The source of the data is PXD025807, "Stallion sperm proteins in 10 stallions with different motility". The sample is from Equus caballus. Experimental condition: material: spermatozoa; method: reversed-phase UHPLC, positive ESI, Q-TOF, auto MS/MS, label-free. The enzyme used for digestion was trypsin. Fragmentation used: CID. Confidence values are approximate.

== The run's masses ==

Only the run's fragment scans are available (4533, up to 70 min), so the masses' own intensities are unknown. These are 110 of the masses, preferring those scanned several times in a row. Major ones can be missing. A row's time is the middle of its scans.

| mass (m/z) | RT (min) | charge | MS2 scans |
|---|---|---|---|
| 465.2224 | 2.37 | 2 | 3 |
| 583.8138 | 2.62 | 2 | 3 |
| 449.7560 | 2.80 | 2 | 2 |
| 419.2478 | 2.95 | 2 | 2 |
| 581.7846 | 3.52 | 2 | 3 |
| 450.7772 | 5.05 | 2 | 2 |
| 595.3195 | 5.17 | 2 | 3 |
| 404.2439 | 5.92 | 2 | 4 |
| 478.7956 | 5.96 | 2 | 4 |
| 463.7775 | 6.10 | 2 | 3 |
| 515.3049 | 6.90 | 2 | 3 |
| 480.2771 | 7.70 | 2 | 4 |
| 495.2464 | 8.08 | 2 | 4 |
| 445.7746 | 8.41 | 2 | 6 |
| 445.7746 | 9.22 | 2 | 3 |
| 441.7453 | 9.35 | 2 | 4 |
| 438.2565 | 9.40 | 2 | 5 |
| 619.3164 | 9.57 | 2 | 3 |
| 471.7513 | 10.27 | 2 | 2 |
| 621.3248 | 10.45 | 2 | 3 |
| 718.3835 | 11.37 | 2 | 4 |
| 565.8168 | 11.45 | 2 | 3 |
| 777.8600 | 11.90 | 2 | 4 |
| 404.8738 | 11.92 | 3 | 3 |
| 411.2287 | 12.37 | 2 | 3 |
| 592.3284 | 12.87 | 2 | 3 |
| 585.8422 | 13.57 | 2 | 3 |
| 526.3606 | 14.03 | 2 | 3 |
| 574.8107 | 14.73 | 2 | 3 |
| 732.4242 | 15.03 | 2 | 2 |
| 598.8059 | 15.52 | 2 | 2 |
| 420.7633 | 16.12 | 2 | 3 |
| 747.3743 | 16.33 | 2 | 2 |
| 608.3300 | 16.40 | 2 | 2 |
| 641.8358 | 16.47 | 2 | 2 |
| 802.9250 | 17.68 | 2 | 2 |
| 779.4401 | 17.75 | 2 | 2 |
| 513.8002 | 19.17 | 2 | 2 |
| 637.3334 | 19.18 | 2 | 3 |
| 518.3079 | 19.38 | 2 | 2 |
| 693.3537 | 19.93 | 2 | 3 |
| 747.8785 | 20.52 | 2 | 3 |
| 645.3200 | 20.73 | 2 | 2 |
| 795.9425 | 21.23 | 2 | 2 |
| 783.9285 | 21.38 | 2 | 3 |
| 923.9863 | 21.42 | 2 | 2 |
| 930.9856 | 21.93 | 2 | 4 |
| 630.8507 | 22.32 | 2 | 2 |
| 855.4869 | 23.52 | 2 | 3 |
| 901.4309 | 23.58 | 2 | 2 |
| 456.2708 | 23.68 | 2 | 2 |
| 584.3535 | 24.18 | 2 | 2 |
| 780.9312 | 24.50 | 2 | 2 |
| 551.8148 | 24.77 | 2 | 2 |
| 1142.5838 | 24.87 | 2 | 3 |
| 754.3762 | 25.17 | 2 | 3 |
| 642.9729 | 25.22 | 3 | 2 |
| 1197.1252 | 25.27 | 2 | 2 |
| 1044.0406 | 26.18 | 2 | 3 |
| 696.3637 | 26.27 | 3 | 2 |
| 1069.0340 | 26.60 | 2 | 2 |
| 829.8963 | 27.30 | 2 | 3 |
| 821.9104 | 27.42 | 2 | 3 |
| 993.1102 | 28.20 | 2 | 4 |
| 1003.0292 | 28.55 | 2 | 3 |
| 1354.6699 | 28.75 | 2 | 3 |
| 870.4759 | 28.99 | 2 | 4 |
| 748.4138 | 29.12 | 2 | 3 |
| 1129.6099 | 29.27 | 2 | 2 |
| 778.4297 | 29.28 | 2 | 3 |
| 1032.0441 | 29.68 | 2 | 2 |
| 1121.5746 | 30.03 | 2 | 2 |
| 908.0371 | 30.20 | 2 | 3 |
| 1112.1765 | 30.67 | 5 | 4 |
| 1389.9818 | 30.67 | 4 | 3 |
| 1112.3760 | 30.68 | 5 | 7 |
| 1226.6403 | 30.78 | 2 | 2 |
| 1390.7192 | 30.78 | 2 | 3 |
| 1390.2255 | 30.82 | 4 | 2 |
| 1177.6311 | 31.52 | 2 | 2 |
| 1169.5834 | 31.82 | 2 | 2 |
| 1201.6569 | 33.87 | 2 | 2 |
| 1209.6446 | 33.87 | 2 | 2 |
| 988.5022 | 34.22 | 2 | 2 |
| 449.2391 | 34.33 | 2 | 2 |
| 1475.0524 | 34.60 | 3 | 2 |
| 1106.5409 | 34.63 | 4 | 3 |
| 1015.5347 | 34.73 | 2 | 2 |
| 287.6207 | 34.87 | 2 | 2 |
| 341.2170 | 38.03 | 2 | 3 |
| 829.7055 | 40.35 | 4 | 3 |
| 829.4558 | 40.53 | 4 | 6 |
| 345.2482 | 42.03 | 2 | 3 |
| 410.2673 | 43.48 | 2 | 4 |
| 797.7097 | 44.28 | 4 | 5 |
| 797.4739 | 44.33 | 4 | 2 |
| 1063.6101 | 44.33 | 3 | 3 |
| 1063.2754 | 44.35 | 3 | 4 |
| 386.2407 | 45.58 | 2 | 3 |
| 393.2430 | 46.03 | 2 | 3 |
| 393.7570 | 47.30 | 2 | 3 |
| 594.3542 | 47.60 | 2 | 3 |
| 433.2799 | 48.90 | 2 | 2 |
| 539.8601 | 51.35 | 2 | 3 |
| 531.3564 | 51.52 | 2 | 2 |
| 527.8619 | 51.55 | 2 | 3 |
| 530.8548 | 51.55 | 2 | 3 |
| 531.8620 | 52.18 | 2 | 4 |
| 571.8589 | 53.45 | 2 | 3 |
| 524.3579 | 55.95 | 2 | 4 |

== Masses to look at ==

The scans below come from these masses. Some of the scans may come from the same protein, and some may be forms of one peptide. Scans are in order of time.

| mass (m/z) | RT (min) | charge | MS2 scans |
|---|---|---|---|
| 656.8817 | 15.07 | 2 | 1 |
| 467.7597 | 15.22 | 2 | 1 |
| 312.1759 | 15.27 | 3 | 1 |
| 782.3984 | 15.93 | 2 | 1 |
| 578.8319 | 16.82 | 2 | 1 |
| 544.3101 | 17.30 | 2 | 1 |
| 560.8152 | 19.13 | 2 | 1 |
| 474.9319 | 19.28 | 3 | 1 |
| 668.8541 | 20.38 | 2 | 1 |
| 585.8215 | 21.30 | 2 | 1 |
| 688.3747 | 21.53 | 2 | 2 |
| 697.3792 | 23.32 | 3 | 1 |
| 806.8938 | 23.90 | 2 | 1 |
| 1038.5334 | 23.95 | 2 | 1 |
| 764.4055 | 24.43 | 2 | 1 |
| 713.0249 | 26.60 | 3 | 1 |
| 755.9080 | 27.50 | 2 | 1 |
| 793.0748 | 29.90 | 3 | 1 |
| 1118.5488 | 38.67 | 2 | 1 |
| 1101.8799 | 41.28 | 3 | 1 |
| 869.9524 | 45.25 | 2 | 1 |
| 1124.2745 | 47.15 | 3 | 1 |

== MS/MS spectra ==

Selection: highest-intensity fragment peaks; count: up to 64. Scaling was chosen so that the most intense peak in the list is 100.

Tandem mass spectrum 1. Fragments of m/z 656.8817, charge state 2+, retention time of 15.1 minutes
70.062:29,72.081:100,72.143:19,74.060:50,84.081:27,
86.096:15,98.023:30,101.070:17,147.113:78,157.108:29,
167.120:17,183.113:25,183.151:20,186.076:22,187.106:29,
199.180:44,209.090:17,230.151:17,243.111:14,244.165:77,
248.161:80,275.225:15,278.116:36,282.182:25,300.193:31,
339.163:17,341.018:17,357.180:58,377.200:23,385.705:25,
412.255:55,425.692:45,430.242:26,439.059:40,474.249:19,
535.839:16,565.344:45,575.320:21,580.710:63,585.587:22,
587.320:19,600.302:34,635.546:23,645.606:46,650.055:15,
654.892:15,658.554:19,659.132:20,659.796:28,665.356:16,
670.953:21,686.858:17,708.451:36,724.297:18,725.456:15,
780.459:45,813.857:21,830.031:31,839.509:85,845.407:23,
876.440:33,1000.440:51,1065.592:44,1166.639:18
Assigned peaks: 147.11 -> y1+; 248.16 -> y2+; 377.20 -> y3+; 474.25 -> y4+; 725.46 -> b6+; 839.51 -> b7+; 1065.59 -> b9+; 1166.64 -> b10+; 230.15 -> y2-H2O+; 708.45 -> b6-NH3+; 575.32 -> b10-NH3++; 70.06 -> Imm-P; 74.06 -> Imm-T; 84.08 -> Imm-K-NH3; 86.10 -> Imm-L/I; 101.07 -> Imm-Q
Sequence: RLITLQNPETK (prob. 0.99)

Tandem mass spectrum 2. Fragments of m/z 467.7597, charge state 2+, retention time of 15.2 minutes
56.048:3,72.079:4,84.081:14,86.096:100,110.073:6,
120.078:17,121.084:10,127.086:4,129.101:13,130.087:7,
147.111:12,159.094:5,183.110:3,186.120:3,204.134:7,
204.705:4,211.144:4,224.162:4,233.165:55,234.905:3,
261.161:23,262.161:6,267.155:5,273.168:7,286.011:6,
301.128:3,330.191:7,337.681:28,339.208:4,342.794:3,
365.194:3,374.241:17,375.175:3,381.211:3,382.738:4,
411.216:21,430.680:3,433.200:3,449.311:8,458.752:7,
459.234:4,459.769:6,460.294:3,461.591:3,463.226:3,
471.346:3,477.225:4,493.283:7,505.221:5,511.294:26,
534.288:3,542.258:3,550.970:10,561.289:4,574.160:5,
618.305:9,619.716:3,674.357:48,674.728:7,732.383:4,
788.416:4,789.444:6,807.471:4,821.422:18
Assigned peaks: 147.11 -> y1+; 204.13 -> y2+; 374.24 -> y4+; 511.29 -> y5+; 674.36 -> y6+; 337.68 -> y6++; 821.42 -> y7+; 411.22 -> y7++; 261.16 -> b2+; 561.29 -> b4+; 618.31 -> b5+; 788.42 -> b7+; 129.10 -> y1-H2O+; 130.09 -> y1-NH3+; 233.17 -> a2+; 458.75 -> parent-H2O++; 301.13 -> internal YH; 365.19 -> internal HGLG; 505.22 -> internal FYHG; 84.08 -> Imm-K-NH3; 86.10 -> Imm-L/I; 110.07 -> Imm-H; 120.08 -> Imm-F
Sequence: LFYHGLGK (prob. 0.99)

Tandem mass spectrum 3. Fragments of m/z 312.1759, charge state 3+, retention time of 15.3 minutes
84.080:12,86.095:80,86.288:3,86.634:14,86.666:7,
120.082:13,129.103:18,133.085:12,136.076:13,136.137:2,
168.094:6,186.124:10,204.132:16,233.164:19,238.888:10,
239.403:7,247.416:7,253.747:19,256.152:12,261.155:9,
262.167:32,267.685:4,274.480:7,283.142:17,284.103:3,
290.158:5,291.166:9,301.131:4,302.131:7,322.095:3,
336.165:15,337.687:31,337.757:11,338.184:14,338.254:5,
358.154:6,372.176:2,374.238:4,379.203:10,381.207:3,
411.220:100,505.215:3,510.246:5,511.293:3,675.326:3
Same neutral mass as scan 2, at another charge and at about the same time. Shared peaks include that scan's b2+, y2+, y4+, y5+, y6++ and y7++.
Assigned peaks: 204.13 -> y2+; 374.24 -> y4+; 511.29 -> y5+; 256.15 -> y5++; 337.69 -> y6++; 411.22 -> y7++; 274.48 -> y7+++; 261.16 -> b2+; 129.10 -> y1-H2O+; 186.12 -> y2-H2O+; 233.16 -> a2+; 301.13 -> internal YH; 505.22 -> internal FYHG; 84.08 -> Imm-K-NH3; 86.10 -> Imm-L/I; 120.08 -> Imm-F; 136.08 -> Imm-Y
Sequence: LFYHGLGK (prob. 0.99)

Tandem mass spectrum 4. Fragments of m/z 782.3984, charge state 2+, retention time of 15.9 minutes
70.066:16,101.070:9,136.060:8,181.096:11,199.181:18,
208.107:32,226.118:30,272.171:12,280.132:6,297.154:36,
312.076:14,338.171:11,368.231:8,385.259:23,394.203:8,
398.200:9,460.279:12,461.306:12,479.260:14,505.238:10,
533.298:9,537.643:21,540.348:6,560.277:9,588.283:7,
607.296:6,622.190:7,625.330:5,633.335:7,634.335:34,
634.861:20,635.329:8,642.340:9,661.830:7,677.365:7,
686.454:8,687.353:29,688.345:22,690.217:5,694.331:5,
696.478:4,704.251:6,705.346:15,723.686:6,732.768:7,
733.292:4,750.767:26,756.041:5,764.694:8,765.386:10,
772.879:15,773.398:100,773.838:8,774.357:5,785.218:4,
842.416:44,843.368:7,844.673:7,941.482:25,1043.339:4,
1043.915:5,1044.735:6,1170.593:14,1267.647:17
Assigned peaks: 272.17 -> y2+; 385.26 -> y3+; 842.42 -> y7+; 941.48 -> y8+; 1170.59 -> y10+; 1267.65 -> y11+; 634.34 -> y11++; 226.12 -> b2+; 297.15 -> b3+; 394.20 -> b4+; 368.23 -> y3-NH3+; 625.33 -> y11-H2O++; 208.11 -> b2-H2O+; 280.13 -> b3-NH3+; 505.24 -> b5-NH3+; 705.35 -> b7-NH3+; 101.07 -> a1+; 773.40 -> parent-H2O++; 398.20 -> internal APQT; 70.07 -> Imm-P
Sequence: QPAPQTVPAC(+57.02)ELPR (prob. 0.99)

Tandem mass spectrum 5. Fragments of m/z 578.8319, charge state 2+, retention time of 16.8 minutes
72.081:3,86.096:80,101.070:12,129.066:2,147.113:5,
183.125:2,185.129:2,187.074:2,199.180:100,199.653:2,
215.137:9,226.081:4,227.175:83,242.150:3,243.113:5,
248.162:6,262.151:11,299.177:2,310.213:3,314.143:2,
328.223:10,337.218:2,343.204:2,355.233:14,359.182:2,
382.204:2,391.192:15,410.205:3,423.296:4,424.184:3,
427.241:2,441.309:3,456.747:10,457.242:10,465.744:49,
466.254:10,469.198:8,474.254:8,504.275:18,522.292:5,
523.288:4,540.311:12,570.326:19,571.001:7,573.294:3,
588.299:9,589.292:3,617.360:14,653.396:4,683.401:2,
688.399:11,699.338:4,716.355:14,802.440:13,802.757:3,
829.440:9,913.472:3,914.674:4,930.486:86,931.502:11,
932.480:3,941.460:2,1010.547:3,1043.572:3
Against scan 1, the neutral mass is about 156.10 Da lighter. Shared peaks include scan 1's y1+, y2+ and y4+. Moved by the same mass: scan 1's b7+ to 683.40 (b6+ here), b10+ to 1010.55 (b9+ here).
Assigned peaks: 147.11 -> y1+; 248.16 -> y2+; 474.25 -> y4+; 588.30 -> y5+; 716.36 -> y6+; 829.44 -> y7+; 930.49 -> y8+; 465.74 -> y8++; 1043.57 -> y9+; 522.29 -> y9++; 227.18 -> b2+; 328.22 -> b3+; 441.31 -> b4+; 683.40 -> b6+; 1010.55 -> b9+; 699.34 -> y6-NH3+; 913.47 -> y8-NH3+; 456.75 -> y8-H2O++; 457.24 -> y8-NH3++; 310.21 -> b3-H2O+; 423.30 -> b4-H2O+; 199.18 -> a2+; 570.33 -> parent-NH3++; 215.14 -> internal IT; 242.15 -> internal LQ; 86.10 -> Imm-L/I; 101.07 -> Imm-Q
Sequence: LITLQNPETK (prob. 0.99)

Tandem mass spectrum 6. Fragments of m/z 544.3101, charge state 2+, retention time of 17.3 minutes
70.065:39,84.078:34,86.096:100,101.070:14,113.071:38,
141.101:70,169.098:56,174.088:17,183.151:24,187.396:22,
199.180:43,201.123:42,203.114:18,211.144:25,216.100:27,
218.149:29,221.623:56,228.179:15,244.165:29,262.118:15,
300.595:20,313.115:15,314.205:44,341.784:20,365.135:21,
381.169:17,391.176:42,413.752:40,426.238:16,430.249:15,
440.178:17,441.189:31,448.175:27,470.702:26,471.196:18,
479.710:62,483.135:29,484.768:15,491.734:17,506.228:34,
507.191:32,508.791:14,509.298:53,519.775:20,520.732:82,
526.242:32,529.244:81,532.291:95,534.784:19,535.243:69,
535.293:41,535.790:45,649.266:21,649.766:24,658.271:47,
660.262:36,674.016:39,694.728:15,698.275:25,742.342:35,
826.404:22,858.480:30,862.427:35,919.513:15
Assigned peaks: 244.17 -> y2+; 919.51 -> y8+; 508.79 -> y9++; 169.10 -> b2+; 141.10 -> a2+; 535.79 -> parent-NH3++; 70.07 -> Imm-P; 86.10 -> Imm-L/I; 101.07 -> Imm-Q
Sequence: APLLTYGQPK (prob. 0.90)

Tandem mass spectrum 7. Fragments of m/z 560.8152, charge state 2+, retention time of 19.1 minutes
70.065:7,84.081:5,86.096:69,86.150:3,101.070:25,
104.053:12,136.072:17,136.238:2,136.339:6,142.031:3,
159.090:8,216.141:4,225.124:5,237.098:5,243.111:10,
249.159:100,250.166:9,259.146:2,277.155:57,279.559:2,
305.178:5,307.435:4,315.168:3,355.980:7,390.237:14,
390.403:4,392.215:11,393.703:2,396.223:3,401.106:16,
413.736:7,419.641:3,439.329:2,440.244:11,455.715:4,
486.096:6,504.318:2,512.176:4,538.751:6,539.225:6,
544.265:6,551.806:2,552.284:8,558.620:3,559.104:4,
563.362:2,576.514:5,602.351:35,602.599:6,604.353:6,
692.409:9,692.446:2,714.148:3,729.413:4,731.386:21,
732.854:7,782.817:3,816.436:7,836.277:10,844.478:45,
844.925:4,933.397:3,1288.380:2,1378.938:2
Assigned peaks: 305.18 -> y3+; 392.22 -> y4+; 602.35 -> y6+; 731.39 -> y7+; 844.48 -> y8+; 277.16 -> b2+; 390.24 -> b3+; 729.41 -> b6+; 816.44 -> b7+; 413.74 -> y8-H2O++; 259.15 -> b2-H2O+; 249.16 -> a2+; 551.81 -> parent-H2O++; 70.07 -> Imm-P; 84.08 -> Imm-K-NH3; 86.10 -> Imm-L/I
Sequence: IYLEPLSSAK (prob. 0.95)

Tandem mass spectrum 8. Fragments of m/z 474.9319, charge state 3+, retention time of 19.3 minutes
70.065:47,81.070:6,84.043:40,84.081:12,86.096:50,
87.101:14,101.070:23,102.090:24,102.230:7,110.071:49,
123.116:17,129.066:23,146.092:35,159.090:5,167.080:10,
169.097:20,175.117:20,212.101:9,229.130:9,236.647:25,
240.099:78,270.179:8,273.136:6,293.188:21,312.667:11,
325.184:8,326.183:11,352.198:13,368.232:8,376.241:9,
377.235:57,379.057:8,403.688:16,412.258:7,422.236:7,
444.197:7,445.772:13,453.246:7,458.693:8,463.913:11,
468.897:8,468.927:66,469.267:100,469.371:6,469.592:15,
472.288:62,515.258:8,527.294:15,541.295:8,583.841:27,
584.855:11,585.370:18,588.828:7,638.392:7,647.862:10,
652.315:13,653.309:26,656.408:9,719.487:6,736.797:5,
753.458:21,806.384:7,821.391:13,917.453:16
Assigned peaks: 175.12 -> y1+; 472.29 -> y4+; 236.65 -> y4++; 585.37 -> y5+; 293.19 -> y5++; 656.41 -> y6+; 753.46 -> y7+; 377.24 -> y7++; 445.77 -> y8++; 527.29 -> y9++; 583.84 -> y10++; 647.86 -> y11++; 638.39 -> y6-H2O+; 368.23 -> y7-H2O++; 240.10 -> b2-NH3+; 352.20 -> b3-H2O+; 515.26 -> b4-H2O+; 652.32 -> b5-H2O+; 653.31 -> b5-NH3+; 821.39 -> b7-NH3+; 101.07 -> a1+; 229.13 -> a2+; 468.93 -> parent-H2O+++; 469.27 -> parent-NH3+++; 169.10 -> internal PA; 70.07 -> Imm-P; 84.04 -> Imm-Q-NH3; 86.10 -> Imm-L/I; 110.07 -> Imm-H
Sequence: QQLYHPALPSLR (prob. 0.99)

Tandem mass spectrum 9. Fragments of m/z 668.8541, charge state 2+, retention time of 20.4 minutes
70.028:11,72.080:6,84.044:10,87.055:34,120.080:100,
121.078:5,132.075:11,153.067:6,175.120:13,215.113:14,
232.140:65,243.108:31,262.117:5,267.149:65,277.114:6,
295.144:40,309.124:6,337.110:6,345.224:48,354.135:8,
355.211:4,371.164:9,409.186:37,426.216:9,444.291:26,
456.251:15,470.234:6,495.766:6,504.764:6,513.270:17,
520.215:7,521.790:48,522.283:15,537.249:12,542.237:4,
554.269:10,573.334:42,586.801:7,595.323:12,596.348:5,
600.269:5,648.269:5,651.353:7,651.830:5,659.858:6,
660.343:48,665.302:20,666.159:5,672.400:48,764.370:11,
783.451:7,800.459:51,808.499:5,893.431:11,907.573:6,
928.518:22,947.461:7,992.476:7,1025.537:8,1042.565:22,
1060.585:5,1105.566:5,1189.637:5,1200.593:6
Assigned peaks: 175.12 -> y1+; 232.14 -> y2+; 345.22 -> y3+; 444.29 -> y4+; 573.33 -> y5+; 672.40 -> y6+; 800.46 -> y7+; 928.52 -> y8+; 1042.57 -> y9+; 521.79 -> y9++; 1189.64 -> y10+; 595.32 -> y10++; 295.14 -> b2+; 409.19 -> b3+; 537.25 -> b4+; 665.30 -> b5+; 764.37 -> b6+; 992.48 -> b8+; 1105.57 -> b9+; 215.11 -> y2-NH3+; 456.25 -> y8-NH3++; 1025.54 -> y9-NH3+; 513.27 -> y9-NH3++; 586.80 -> y10-NH3++; 520.22 -> b4-NH3+; 648.27 -> b5-NH3+; 267.15 -> a2+; 659.86 -> parent-H2O++; 660.34 -> parent-NH3++; 243.11 -> internal NQ; 262.12 -> internal FN; 371.16 -> internal NQQ; 470.23 -> internal NQQV; 72.08 -> Imm-V; 84.04 -> Imm-E-H2O; 87.06 -> Imm-N; 120.08 -> Imm-F
Sequence: FFNQQVEVLGR (prob. 0.99)

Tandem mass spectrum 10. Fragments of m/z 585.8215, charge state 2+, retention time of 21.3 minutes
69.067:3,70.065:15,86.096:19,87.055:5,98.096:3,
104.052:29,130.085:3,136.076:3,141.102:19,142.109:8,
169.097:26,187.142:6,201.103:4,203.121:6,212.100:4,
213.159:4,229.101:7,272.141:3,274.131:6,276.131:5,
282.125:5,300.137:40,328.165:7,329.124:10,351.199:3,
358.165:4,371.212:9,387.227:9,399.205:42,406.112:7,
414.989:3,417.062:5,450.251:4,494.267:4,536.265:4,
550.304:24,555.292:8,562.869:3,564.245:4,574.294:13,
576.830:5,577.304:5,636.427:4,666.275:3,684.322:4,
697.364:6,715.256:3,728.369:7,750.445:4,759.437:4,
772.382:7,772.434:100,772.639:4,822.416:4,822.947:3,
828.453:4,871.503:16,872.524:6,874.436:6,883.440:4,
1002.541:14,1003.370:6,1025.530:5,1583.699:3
Assigned peaks: 772.43 -> y7+; 871.50 -> y8+; 1002.54 -> y9+; 550.30 -> y10++; 169.10 -> b2+; 300.14 -> b3+; 399.21 -> b4+; 130.09 -> y1-NH3+; 282.13 -> b3-H2O+; 141.10 -> a2+; 272.14 -> a3+; 371.21 -> a4+; 577.30 -> parent-NH3++; 201.10 -> internal PM-CO; 229.10 -> internal PM; 70.07 -> Imm-P; 86.10 -> Imm-L/I; 104.05 -> Imm-M
Sequence: APMVPAC(+57.02)LALK (prob. 0.90)

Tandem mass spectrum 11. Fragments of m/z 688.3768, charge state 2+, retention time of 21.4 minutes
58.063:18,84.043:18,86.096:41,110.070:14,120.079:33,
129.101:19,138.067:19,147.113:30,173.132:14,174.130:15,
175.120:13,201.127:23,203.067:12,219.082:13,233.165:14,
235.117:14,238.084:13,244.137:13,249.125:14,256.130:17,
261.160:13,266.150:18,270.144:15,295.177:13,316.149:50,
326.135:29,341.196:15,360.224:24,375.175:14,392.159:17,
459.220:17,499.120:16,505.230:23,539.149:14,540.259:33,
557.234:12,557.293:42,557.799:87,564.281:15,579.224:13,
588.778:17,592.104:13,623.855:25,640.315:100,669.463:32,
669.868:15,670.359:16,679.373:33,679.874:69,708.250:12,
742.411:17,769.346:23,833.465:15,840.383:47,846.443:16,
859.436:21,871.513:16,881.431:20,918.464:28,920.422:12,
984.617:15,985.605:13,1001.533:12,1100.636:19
Assigned peaks: 147.11 -> y1+; 669.46 -> y6+; 871.51 -> y8+; 984.62 -> y9+; 623.86 -> y11++; 505.23 -> b4+; 249.13 -> a2+; 679.37 -> parent-H2O++; 679.87 -> parent-NH3++; 316.15 -> internal DLS; 86.10 -> Imm-L/I; 120.08 -> Imm-F
Sequence: EFDLSDPLALKK (prob. 0.90)

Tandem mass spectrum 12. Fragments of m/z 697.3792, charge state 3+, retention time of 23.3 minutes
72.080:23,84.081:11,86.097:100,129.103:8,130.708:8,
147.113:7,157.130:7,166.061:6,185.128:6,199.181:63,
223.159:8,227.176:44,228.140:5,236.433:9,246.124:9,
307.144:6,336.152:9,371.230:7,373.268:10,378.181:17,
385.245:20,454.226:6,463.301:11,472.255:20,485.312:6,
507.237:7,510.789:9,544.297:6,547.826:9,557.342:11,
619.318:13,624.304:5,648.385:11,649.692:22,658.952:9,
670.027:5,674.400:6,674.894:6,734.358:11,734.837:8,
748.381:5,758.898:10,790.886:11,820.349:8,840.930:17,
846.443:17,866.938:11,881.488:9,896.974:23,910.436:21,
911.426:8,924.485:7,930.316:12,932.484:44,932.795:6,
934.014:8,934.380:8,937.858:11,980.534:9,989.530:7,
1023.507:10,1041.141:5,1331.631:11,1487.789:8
Assigned peaks: 147.11 -> y1+; 307.14 -> y2+; 378.18 -> y3+; 619.32 -> y5+; 846.44 -> y7+; 734.36 -> y12++; 790.89 -> y13++; 896.97 -> y15++; 932.48 -> y16++; 227.18 -> b2+; 129.10 -> y1-H2O+; 199.18 -> a2+; 185.13 -> internal LA; 463.30 -> internal LVIH; 72.08 -> Imm-V; 84.08 -> Imm-K-NH3; 86.10 -> Imm-L/I
Sequence: LLALVIHPEEEVQIQAC(+57.02)K (prob. 0.99)

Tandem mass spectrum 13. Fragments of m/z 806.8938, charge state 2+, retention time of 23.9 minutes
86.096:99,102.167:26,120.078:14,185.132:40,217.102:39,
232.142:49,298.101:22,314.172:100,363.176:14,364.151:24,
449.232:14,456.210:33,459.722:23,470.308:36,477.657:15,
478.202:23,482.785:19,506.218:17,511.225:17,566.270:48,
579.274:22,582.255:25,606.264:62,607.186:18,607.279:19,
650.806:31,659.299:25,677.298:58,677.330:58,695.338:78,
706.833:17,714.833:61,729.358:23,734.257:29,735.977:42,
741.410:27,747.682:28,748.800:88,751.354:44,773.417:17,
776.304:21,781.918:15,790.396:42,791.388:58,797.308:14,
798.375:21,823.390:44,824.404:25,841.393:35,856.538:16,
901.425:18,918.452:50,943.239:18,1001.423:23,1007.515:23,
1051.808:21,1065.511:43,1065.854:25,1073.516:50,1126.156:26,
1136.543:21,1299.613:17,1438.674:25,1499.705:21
Assigned peaks: 232.14 -> y2+; 363.18 -> y3+; 478.20 -> y4+; 606.26 -> y5+; 677.30 -> y6+; 790.40 -> y7+; 918.45 -> y8+; 459.72 -> y8++; 1065.51 -> y9+; 1136.54 -> y10+; 1299.61 -> y11+; 714.83 -> y12++; 1499.71 -> y13+; 314.17 -> b3+; 695.34 -> b6+; 823.39 -> b7+; 1007.52 -> b9+; 1438.67 -> b13+; 659.30 -> y6-H2O+; 901.43 -> y8-NH3+; 677.33 -> b6-H2O+; 798.38 -> parent-NH3++; 364.15 -> internal AEY; 86.10 -> Imm-L/I; 120.08 -> Imm-F
Sequence: IAEYAFQLAQDMGR (prob. 0.99)

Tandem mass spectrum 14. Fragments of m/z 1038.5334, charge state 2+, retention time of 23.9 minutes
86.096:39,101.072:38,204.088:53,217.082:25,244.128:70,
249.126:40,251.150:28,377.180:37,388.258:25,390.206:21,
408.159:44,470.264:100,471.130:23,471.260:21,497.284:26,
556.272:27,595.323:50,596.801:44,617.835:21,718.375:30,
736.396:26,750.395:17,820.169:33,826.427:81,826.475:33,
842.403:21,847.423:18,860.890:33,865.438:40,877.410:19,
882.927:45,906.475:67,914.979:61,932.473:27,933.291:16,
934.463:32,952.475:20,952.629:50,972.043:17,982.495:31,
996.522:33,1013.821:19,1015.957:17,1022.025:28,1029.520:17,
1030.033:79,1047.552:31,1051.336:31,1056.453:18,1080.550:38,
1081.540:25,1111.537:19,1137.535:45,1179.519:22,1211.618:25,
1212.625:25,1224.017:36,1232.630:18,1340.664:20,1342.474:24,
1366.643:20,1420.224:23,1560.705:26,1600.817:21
Assigned peaks: 470.26 -> y4+; 826.43 -> y7+; 996.52 -> y9+; 1211.62 -> y11+; 1340.66 -> y12+; 1600.82 -> y14+; 249.13 -> b2+; 377.18 -> b3+; 736.40 -> b6+; 865.44 -> b7+; 952.48 -> b8+; 1080.55 -> b9+; 1137.54 -> b10+; 718.38 -> y13-H2O++; 847.42 -> b7-H2O+; 934.46 -> b8-H2O+; 1232.63 -> b11-H2O+; 1029.52 -> parent-H2O++; 1030.03 -> parent-NH3++; 86.10 -> Imm-L/I; 1212.63 -> y11+ isotope
Sequence: FTQVFLESQGIELNPPEK (prob. 0.99)

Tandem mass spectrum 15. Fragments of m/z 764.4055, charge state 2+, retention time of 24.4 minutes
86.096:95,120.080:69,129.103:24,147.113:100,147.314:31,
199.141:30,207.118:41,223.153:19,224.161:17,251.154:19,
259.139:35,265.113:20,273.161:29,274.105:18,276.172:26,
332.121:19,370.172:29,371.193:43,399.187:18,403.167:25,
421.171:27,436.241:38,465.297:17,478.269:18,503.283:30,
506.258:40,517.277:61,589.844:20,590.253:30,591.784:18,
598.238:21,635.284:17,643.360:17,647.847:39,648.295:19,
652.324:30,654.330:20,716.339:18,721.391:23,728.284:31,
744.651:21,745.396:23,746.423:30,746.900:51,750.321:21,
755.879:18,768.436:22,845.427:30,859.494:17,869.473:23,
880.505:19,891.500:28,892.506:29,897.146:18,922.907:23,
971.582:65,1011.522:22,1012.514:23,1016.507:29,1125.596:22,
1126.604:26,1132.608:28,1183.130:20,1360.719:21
Assigned peaks: 147.11 -> y1+; 517.28 -> y4+; 654.33 -> y5+; 880.51 -> y7+; 589.84 -> y10++; 421.17 -> b4+; 648.30 -> b6+; 1011.52 -> b9+; 506.26 -> b9++; 129.10 -> y1-H2O+; 332.12 -> b3-H2O+; 403.17 -> b4-H2O+; 755.88 -> parent-NH3++; 274.11 -> internal SDA; 86.10 -> Imm-L/I; 120.08 -> Imm-F
Sequence: FSDAINLIHPWSK (prob. 0.90)

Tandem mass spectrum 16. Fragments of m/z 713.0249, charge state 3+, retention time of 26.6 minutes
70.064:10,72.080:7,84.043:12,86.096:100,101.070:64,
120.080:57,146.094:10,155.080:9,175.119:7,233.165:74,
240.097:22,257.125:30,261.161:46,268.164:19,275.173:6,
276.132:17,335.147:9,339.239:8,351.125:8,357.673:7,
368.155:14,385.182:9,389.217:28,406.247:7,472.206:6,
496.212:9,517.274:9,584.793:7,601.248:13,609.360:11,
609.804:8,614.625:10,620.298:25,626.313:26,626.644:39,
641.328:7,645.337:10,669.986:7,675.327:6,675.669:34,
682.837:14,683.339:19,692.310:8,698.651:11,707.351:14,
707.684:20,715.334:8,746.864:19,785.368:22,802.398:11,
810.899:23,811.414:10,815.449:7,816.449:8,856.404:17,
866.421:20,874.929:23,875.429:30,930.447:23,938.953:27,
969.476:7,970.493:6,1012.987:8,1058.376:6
Assigned peaks: 175.12 -> y1+; 335.15 -> y2+; 472.21 -> y3+; 601.25 -> y4+; 357.67 -> y5++; 785.37 -> y6+; 856.40 -> y7+; 969.48 -> y8+; 682.84 -> y11++; 746.86 -> y12++; 810.90 -> y13++; 874.93 -> y14++; 938.95 -> y15++; 675.33 -> y16+++; 261.16 -> b2+; 389.22 -> b3+; 517.27 -> b4+; 645.34 -> b5+; 866.42 -> y14-NH3++; 930.45 -> y15-NH3++; 233.17 -> a2+; 707.35 -> parent-NH3+++; 257.13 -> internal QQ; 276.13 -> internal FQ; 385.18 -> internal QQQ; 84.04 -> Imm-E-H2O; 86.10 -> Imm-L/I; 101.07 -> Imm-Q; 120.08 -> Imm-F; 683.34 -> y11++ isotope; 707.68 -> parent-NH3+++ isotope; 875.43 -> y14++ isotope
Sequence: LFQQQQFTFIAALEHC(+57.02)R (prob. 0.99)

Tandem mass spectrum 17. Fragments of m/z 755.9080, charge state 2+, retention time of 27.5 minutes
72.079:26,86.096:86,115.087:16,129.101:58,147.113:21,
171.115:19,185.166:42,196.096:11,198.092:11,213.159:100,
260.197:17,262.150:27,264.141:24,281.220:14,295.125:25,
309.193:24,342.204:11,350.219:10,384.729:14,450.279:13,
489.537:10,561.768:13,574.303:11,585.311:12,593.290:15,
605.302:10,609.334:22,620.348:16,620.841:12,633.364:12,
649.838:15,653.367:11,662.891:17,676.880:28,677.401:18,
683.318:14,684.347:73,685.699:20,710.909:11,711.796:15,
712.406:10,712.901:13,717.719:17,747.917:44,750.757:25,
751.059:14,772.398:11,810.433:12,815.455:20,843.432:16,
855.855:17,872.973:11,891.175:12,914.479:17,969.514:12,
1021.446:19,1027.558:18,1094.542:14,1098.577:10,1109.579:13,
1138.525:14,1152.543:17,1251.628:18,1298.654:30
Assigned peaks: no assignments
Sequence: unknown

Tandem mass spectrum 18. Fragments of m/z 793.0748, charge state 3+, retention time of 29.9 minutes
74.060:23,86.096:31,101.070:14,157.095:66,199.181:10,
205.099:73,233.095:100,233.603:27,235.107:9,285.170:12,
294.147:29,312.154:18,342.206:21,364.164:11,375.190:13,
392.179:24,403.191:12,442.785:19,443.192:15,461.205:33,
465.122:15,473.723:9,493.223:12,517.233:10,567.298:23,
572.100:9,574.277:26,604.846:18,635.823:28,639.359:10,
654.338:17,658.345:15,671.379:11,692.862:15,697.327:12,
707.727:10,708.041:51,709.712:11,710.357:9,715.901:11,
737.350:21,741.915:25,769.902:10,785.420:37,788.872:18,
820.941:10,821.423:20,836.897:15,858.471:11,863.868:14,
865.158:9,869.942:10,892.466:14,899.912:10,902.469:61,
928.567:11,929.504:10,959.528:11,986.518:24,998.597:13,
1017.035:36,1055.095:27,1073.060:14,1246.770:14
Assigned peaks: 658.35 -> y6+; 858.47 -> y8+; 986.52 -> y9+; 567.30 -> y10++; 635.82 -> y11++; 741.92 -> y13++; 785.42 -> y14++; 820.94 -> y15++; 902.47 -> y16++; 1073.06 -> y19++; 233.10 -> b2+; 461.21 -> b4+; 737.35 -> b6+; 443.19 -> b4-H2O+; 74.06 -> a1+; 205.10 -> a2+; 157.10 -> internal GV; 235.11 -> internal YA; 392.18 -> internal DLY; 86.10 -> Imm-L/I; 101.07 -> Imm-Q
Sequence: TMLDLYASVIHFQSLPGVETR (prob. 0.99)

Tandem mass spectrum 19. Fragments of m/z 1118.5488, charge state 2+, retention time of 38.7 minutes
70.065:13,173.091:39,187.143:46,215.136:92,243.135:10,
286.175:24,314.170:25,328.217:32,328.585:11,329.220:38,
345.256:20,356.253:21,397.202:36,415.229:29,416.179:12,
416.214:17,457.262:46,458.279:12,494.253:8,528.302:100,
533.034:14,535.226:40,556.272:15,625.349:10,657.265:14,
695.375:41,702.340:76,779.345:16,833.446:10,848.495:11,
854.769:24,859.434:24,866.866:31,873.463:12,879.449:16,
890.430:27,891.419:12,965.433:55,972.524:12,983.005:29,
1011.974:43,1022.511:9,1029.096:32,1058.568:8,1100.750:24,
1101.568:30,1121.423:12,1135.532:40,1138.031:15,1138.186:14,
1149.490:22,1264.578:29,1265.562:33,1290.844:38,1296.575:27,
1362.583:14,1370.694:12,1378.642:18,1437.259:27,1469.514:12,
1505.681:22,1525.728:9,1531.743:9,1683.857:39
Assigned peaks: 535.23 -> y4+; 779.35 -> y6+; 965.43 -> y7+; 1135.53 -> y9+; 1264.58 -> y10+; 890.43 -> y15++; 215.14 -> b2+; 328.22 -> b3+; 457.26 -> b4+; 528.30 -> b5+; 625.35 -> b6+; 859.43 -> b8+; 972.52 -> b9+; 1101.57 -> b10+; 1683.86 -> b15-H2O+; 187.14 -> a2+; 314.17 -> internal IEA; 70.07 -> Imm-P
Sequence: TIIEAPSFLEGLWMIMNDR (prob. 0.90)

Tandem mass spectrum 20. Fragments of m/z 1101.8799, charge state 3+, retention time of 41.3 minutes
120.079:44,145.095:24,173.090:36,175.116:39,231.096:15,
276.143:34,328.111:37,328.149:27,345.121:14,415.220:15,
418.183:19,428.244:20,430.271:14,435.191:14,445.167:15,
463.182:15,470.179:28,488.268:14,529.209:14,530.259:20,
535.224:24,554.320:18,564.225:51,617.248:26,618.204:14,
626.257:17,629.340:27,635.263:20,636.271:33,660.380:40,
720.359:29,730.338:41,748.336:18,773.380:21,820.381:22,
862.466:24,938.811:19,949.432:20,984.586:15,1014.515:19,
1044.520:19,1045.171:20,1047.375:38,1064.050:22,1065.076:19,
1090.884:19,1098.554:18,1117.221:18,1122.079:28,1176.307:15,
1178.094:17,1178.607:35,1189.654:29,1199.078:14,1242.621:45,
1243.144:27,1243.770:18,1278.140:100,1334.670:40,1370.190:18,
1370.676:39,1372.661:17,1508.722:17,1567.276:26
Assigned peaks: 175.12 -> y1+; 660.38 -> y5+; 1189.65 -> y10+; 1064.05 -> y18++; 1178.09 -> y20++; 1242.62 -> y21++; 1278.14 -> y22++; 1334.67 -> y23++; 1370.19 -> y24++; 173.09 -> b2+; 435.19 -> b4+; 564.23 -> b5+; 635.26 -> b6+; 748.34 -> b7+; 617.25 -> b6-H2O+; 730.34 -> b7-H2O+; 1372.66 -> b13-H2O+; 145.10 -> a2+; 120.08 -> Imm-F; 636.27 -> b6+ isotope
Sequence: TAFDEAIAELDTLSEESYKDSTLIMQLLR selected as M+1 (prob. 0.75)

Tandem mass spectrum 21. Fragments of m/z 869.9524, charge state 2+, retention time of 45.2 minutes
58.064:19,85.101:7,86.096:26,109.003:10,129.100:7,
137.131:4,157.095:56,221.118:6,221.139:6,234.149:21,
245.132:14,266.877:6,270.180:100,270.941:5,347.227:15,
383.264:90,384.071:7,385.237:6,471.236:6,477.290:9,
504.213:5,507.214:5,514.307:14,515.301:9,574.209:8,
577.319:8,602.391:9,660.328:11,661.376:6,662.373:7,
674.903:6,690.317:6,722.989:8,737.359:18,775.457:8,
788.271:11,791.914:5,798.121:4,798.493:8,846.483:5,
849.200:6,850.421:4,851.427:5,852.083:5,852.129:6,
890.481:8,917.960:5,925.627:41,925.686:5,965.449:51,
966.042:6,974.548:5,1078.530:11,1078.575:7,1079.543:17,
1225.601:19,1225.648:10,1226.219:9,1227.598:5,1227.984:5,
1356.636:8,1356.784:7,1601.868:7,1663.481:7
Assigned peaks: 234.15 -> y2+; 347.23 -> y3+; 577.32 -> y5+; 737.36 -> y6+; 850.42 -> y7+; 965.45 -> y8+; 1078.53 -> y9+; 1225.60 -> y10+; 1356.64 -> y11+; 791.91 -> y13++; 157.10 -> b1+; 270.18 -> b2+; 383.26 -> b3+; 514.31 -> b4+; 661.38 -> b5+; 129.10 -> a1+; 245.13 -> internal LM; 504.21 -> internal IC(+57.02)TE; 86.10 -> Imm-L/I; 851.43 -> y7+ isotope
Sequence: (+43.01)-ILLMFLDIC(+57.02)TELSK (prob. 0.90)

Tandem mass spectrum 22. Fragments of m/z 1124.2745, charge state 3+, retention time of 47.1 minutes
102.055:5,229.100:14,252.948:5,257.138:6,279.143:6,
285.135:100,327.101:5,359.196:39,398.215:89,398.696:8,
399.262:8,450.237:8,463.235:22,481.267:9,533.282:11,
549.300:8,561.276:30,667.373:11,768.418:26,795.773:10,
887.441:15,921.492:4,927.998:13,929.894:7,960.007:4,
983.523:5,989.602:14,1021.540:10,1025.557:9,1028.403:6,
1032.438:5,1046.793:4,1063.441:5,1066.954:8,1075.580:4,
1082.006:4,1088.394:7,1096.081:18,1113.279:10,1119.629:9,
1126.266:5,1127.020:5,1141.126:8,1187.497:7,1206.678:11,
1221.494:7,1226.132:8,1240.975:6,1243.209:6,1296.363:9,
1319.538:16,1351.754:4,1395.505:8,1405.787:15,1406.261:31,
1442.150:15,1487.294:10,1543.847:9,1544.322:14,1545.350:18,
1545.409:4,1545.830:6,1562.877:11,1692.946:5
Assigned peaks: 921.49 -> y8+; 768.42 -> y14++; 928.00 -> y16++; 1243.21 -> y21++; 1405.79 -> y24++; 1487.29 -> y25++; 1543.85 -> y26++; 285.14 -> b2+; 398.22 -> b3+; 561.28 -> b4+; 1025.56 -> b16++; 359.20 -> y3-H2O+; 960.01 -> b15-H2O++; 257.14 -> a2+; 533.28 -> a4+; 102.06 -> Imm-E
Sequence: FHLYPEVIIAFWYRTIVGLMNFIGLETK (prob. 0.90)

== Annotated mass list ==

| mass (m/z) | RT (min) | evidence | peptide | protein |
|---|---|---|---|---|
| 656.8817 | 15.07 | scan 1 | RLITLQNPETK | CYB5R2 |
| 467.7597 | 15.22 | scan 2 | LFYHGLGK | CYB5R2 |
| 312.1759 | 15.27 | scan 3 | LFYHGLGK | CYB5R2 |
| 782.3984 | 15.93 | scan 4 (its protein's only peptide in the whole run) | QPAPQTVPAC(+57.02)ELPR | TEKT4 (rests on one peptide) |
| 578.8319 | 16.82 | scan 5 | LITLQNPETK | CYB5R2 |
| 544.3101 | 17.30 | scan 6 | APLLTYGQPK | EFHC1 |
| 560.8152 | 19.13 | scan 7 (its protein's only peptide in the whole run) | IYLEPLSSAK | SPMIP5 (rests on one peptide) |
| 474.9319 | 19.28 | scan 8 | QQLYHPALPSLR | SPMIP8 |
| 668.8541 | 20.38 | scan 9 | FFNQQVEVLGR | ZPBP |
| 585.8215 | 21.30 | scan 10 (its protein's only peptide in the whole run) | APMVPAC(+57.02)LALK | Protein FAM24A-like protein (A0A5F5PYE4) (rests on one peptide) |
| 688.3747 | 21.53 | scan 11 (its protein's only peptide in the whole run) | EFDLSDPLALKK | RIBC2 (rests on one peptide) |
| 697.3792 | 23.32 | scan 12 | LLALVIHPEEEVQIQAC(+57.02)K | ARMC12 |
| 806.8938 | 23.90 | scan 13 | IAEYAFQLAQDMGR | Isopropylmalate dehydrogenase-like domain-containing protein (A0A9L0TBQ5) |
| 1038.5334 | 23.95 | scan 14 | FTQVFLESQGIELNPPEK | EFHC1 |
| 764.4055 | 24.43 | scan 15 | FSDAINLIHPWSK | TTC39D |
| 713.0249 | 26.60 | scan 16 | LFQQQQFTFIAALEHC(+57.02)R | SPACA9 |
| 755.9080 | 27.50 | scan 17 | unknown | - |
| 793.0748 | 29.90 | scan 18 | TMLDLYASVIHFQSLPGVETR | Isopropylmalate dehydrogenase-like domain-containing protein (A0A9L0TBQ5) |
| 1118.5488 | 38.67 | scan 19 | TIIEAPSFLEGLWMIMNDR | DPY19L2 |
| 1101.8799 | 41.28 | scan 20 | TAFDEAIAELDTLSEESYKDSTLIMQLLR selected as M+1 (uncertain) | YWHAZ, if the peptide is right |
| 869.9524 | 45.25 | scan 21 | (+43.01)-ILLMFLDIC(+57.02)TELSK | SPACA9 |
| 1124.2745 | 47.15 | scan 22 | FHLYPEVIIAFWYRTIVGLMNFIGLETK | DPY19L2 |

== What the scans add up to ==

- Scans 1, 2, 3 and 5: 3 peptides of NADH-cytochrome b5 reductase (CYB5R2, A0A9L0TM57). These scans cover residues 36-46 and 153-160 of its 305 residues.
- Scans 6 and 14: 2 peptides of EF-hand domain-containing protein 1 (EFHC1, A0A9L0R456). These scans cover residues 69-78 and 189-206 of its 640 residues.
- Scans 13 and 18: 2 peptides of Isopropylmalate dehydrogenase-like domain-containing protein (LOC102148971, A0A9L0TBQ5). These scans cover residues 133-153 and 196-209 of its 383 residues.
- Scans 16 and 21: 2 peptides of Sperm acrosome associated 9 (SPACA9, A0A5F5Q2M0). These scans cover residues 17-33 and 65-78 of its 168 residues.
- Scans 19 and 22: 2 peptides of Dpy-19 like 2 (DPY19L2, A0A3Q2GVU4). These scans cover residues 173-191 and 205-232 of its 774 residues.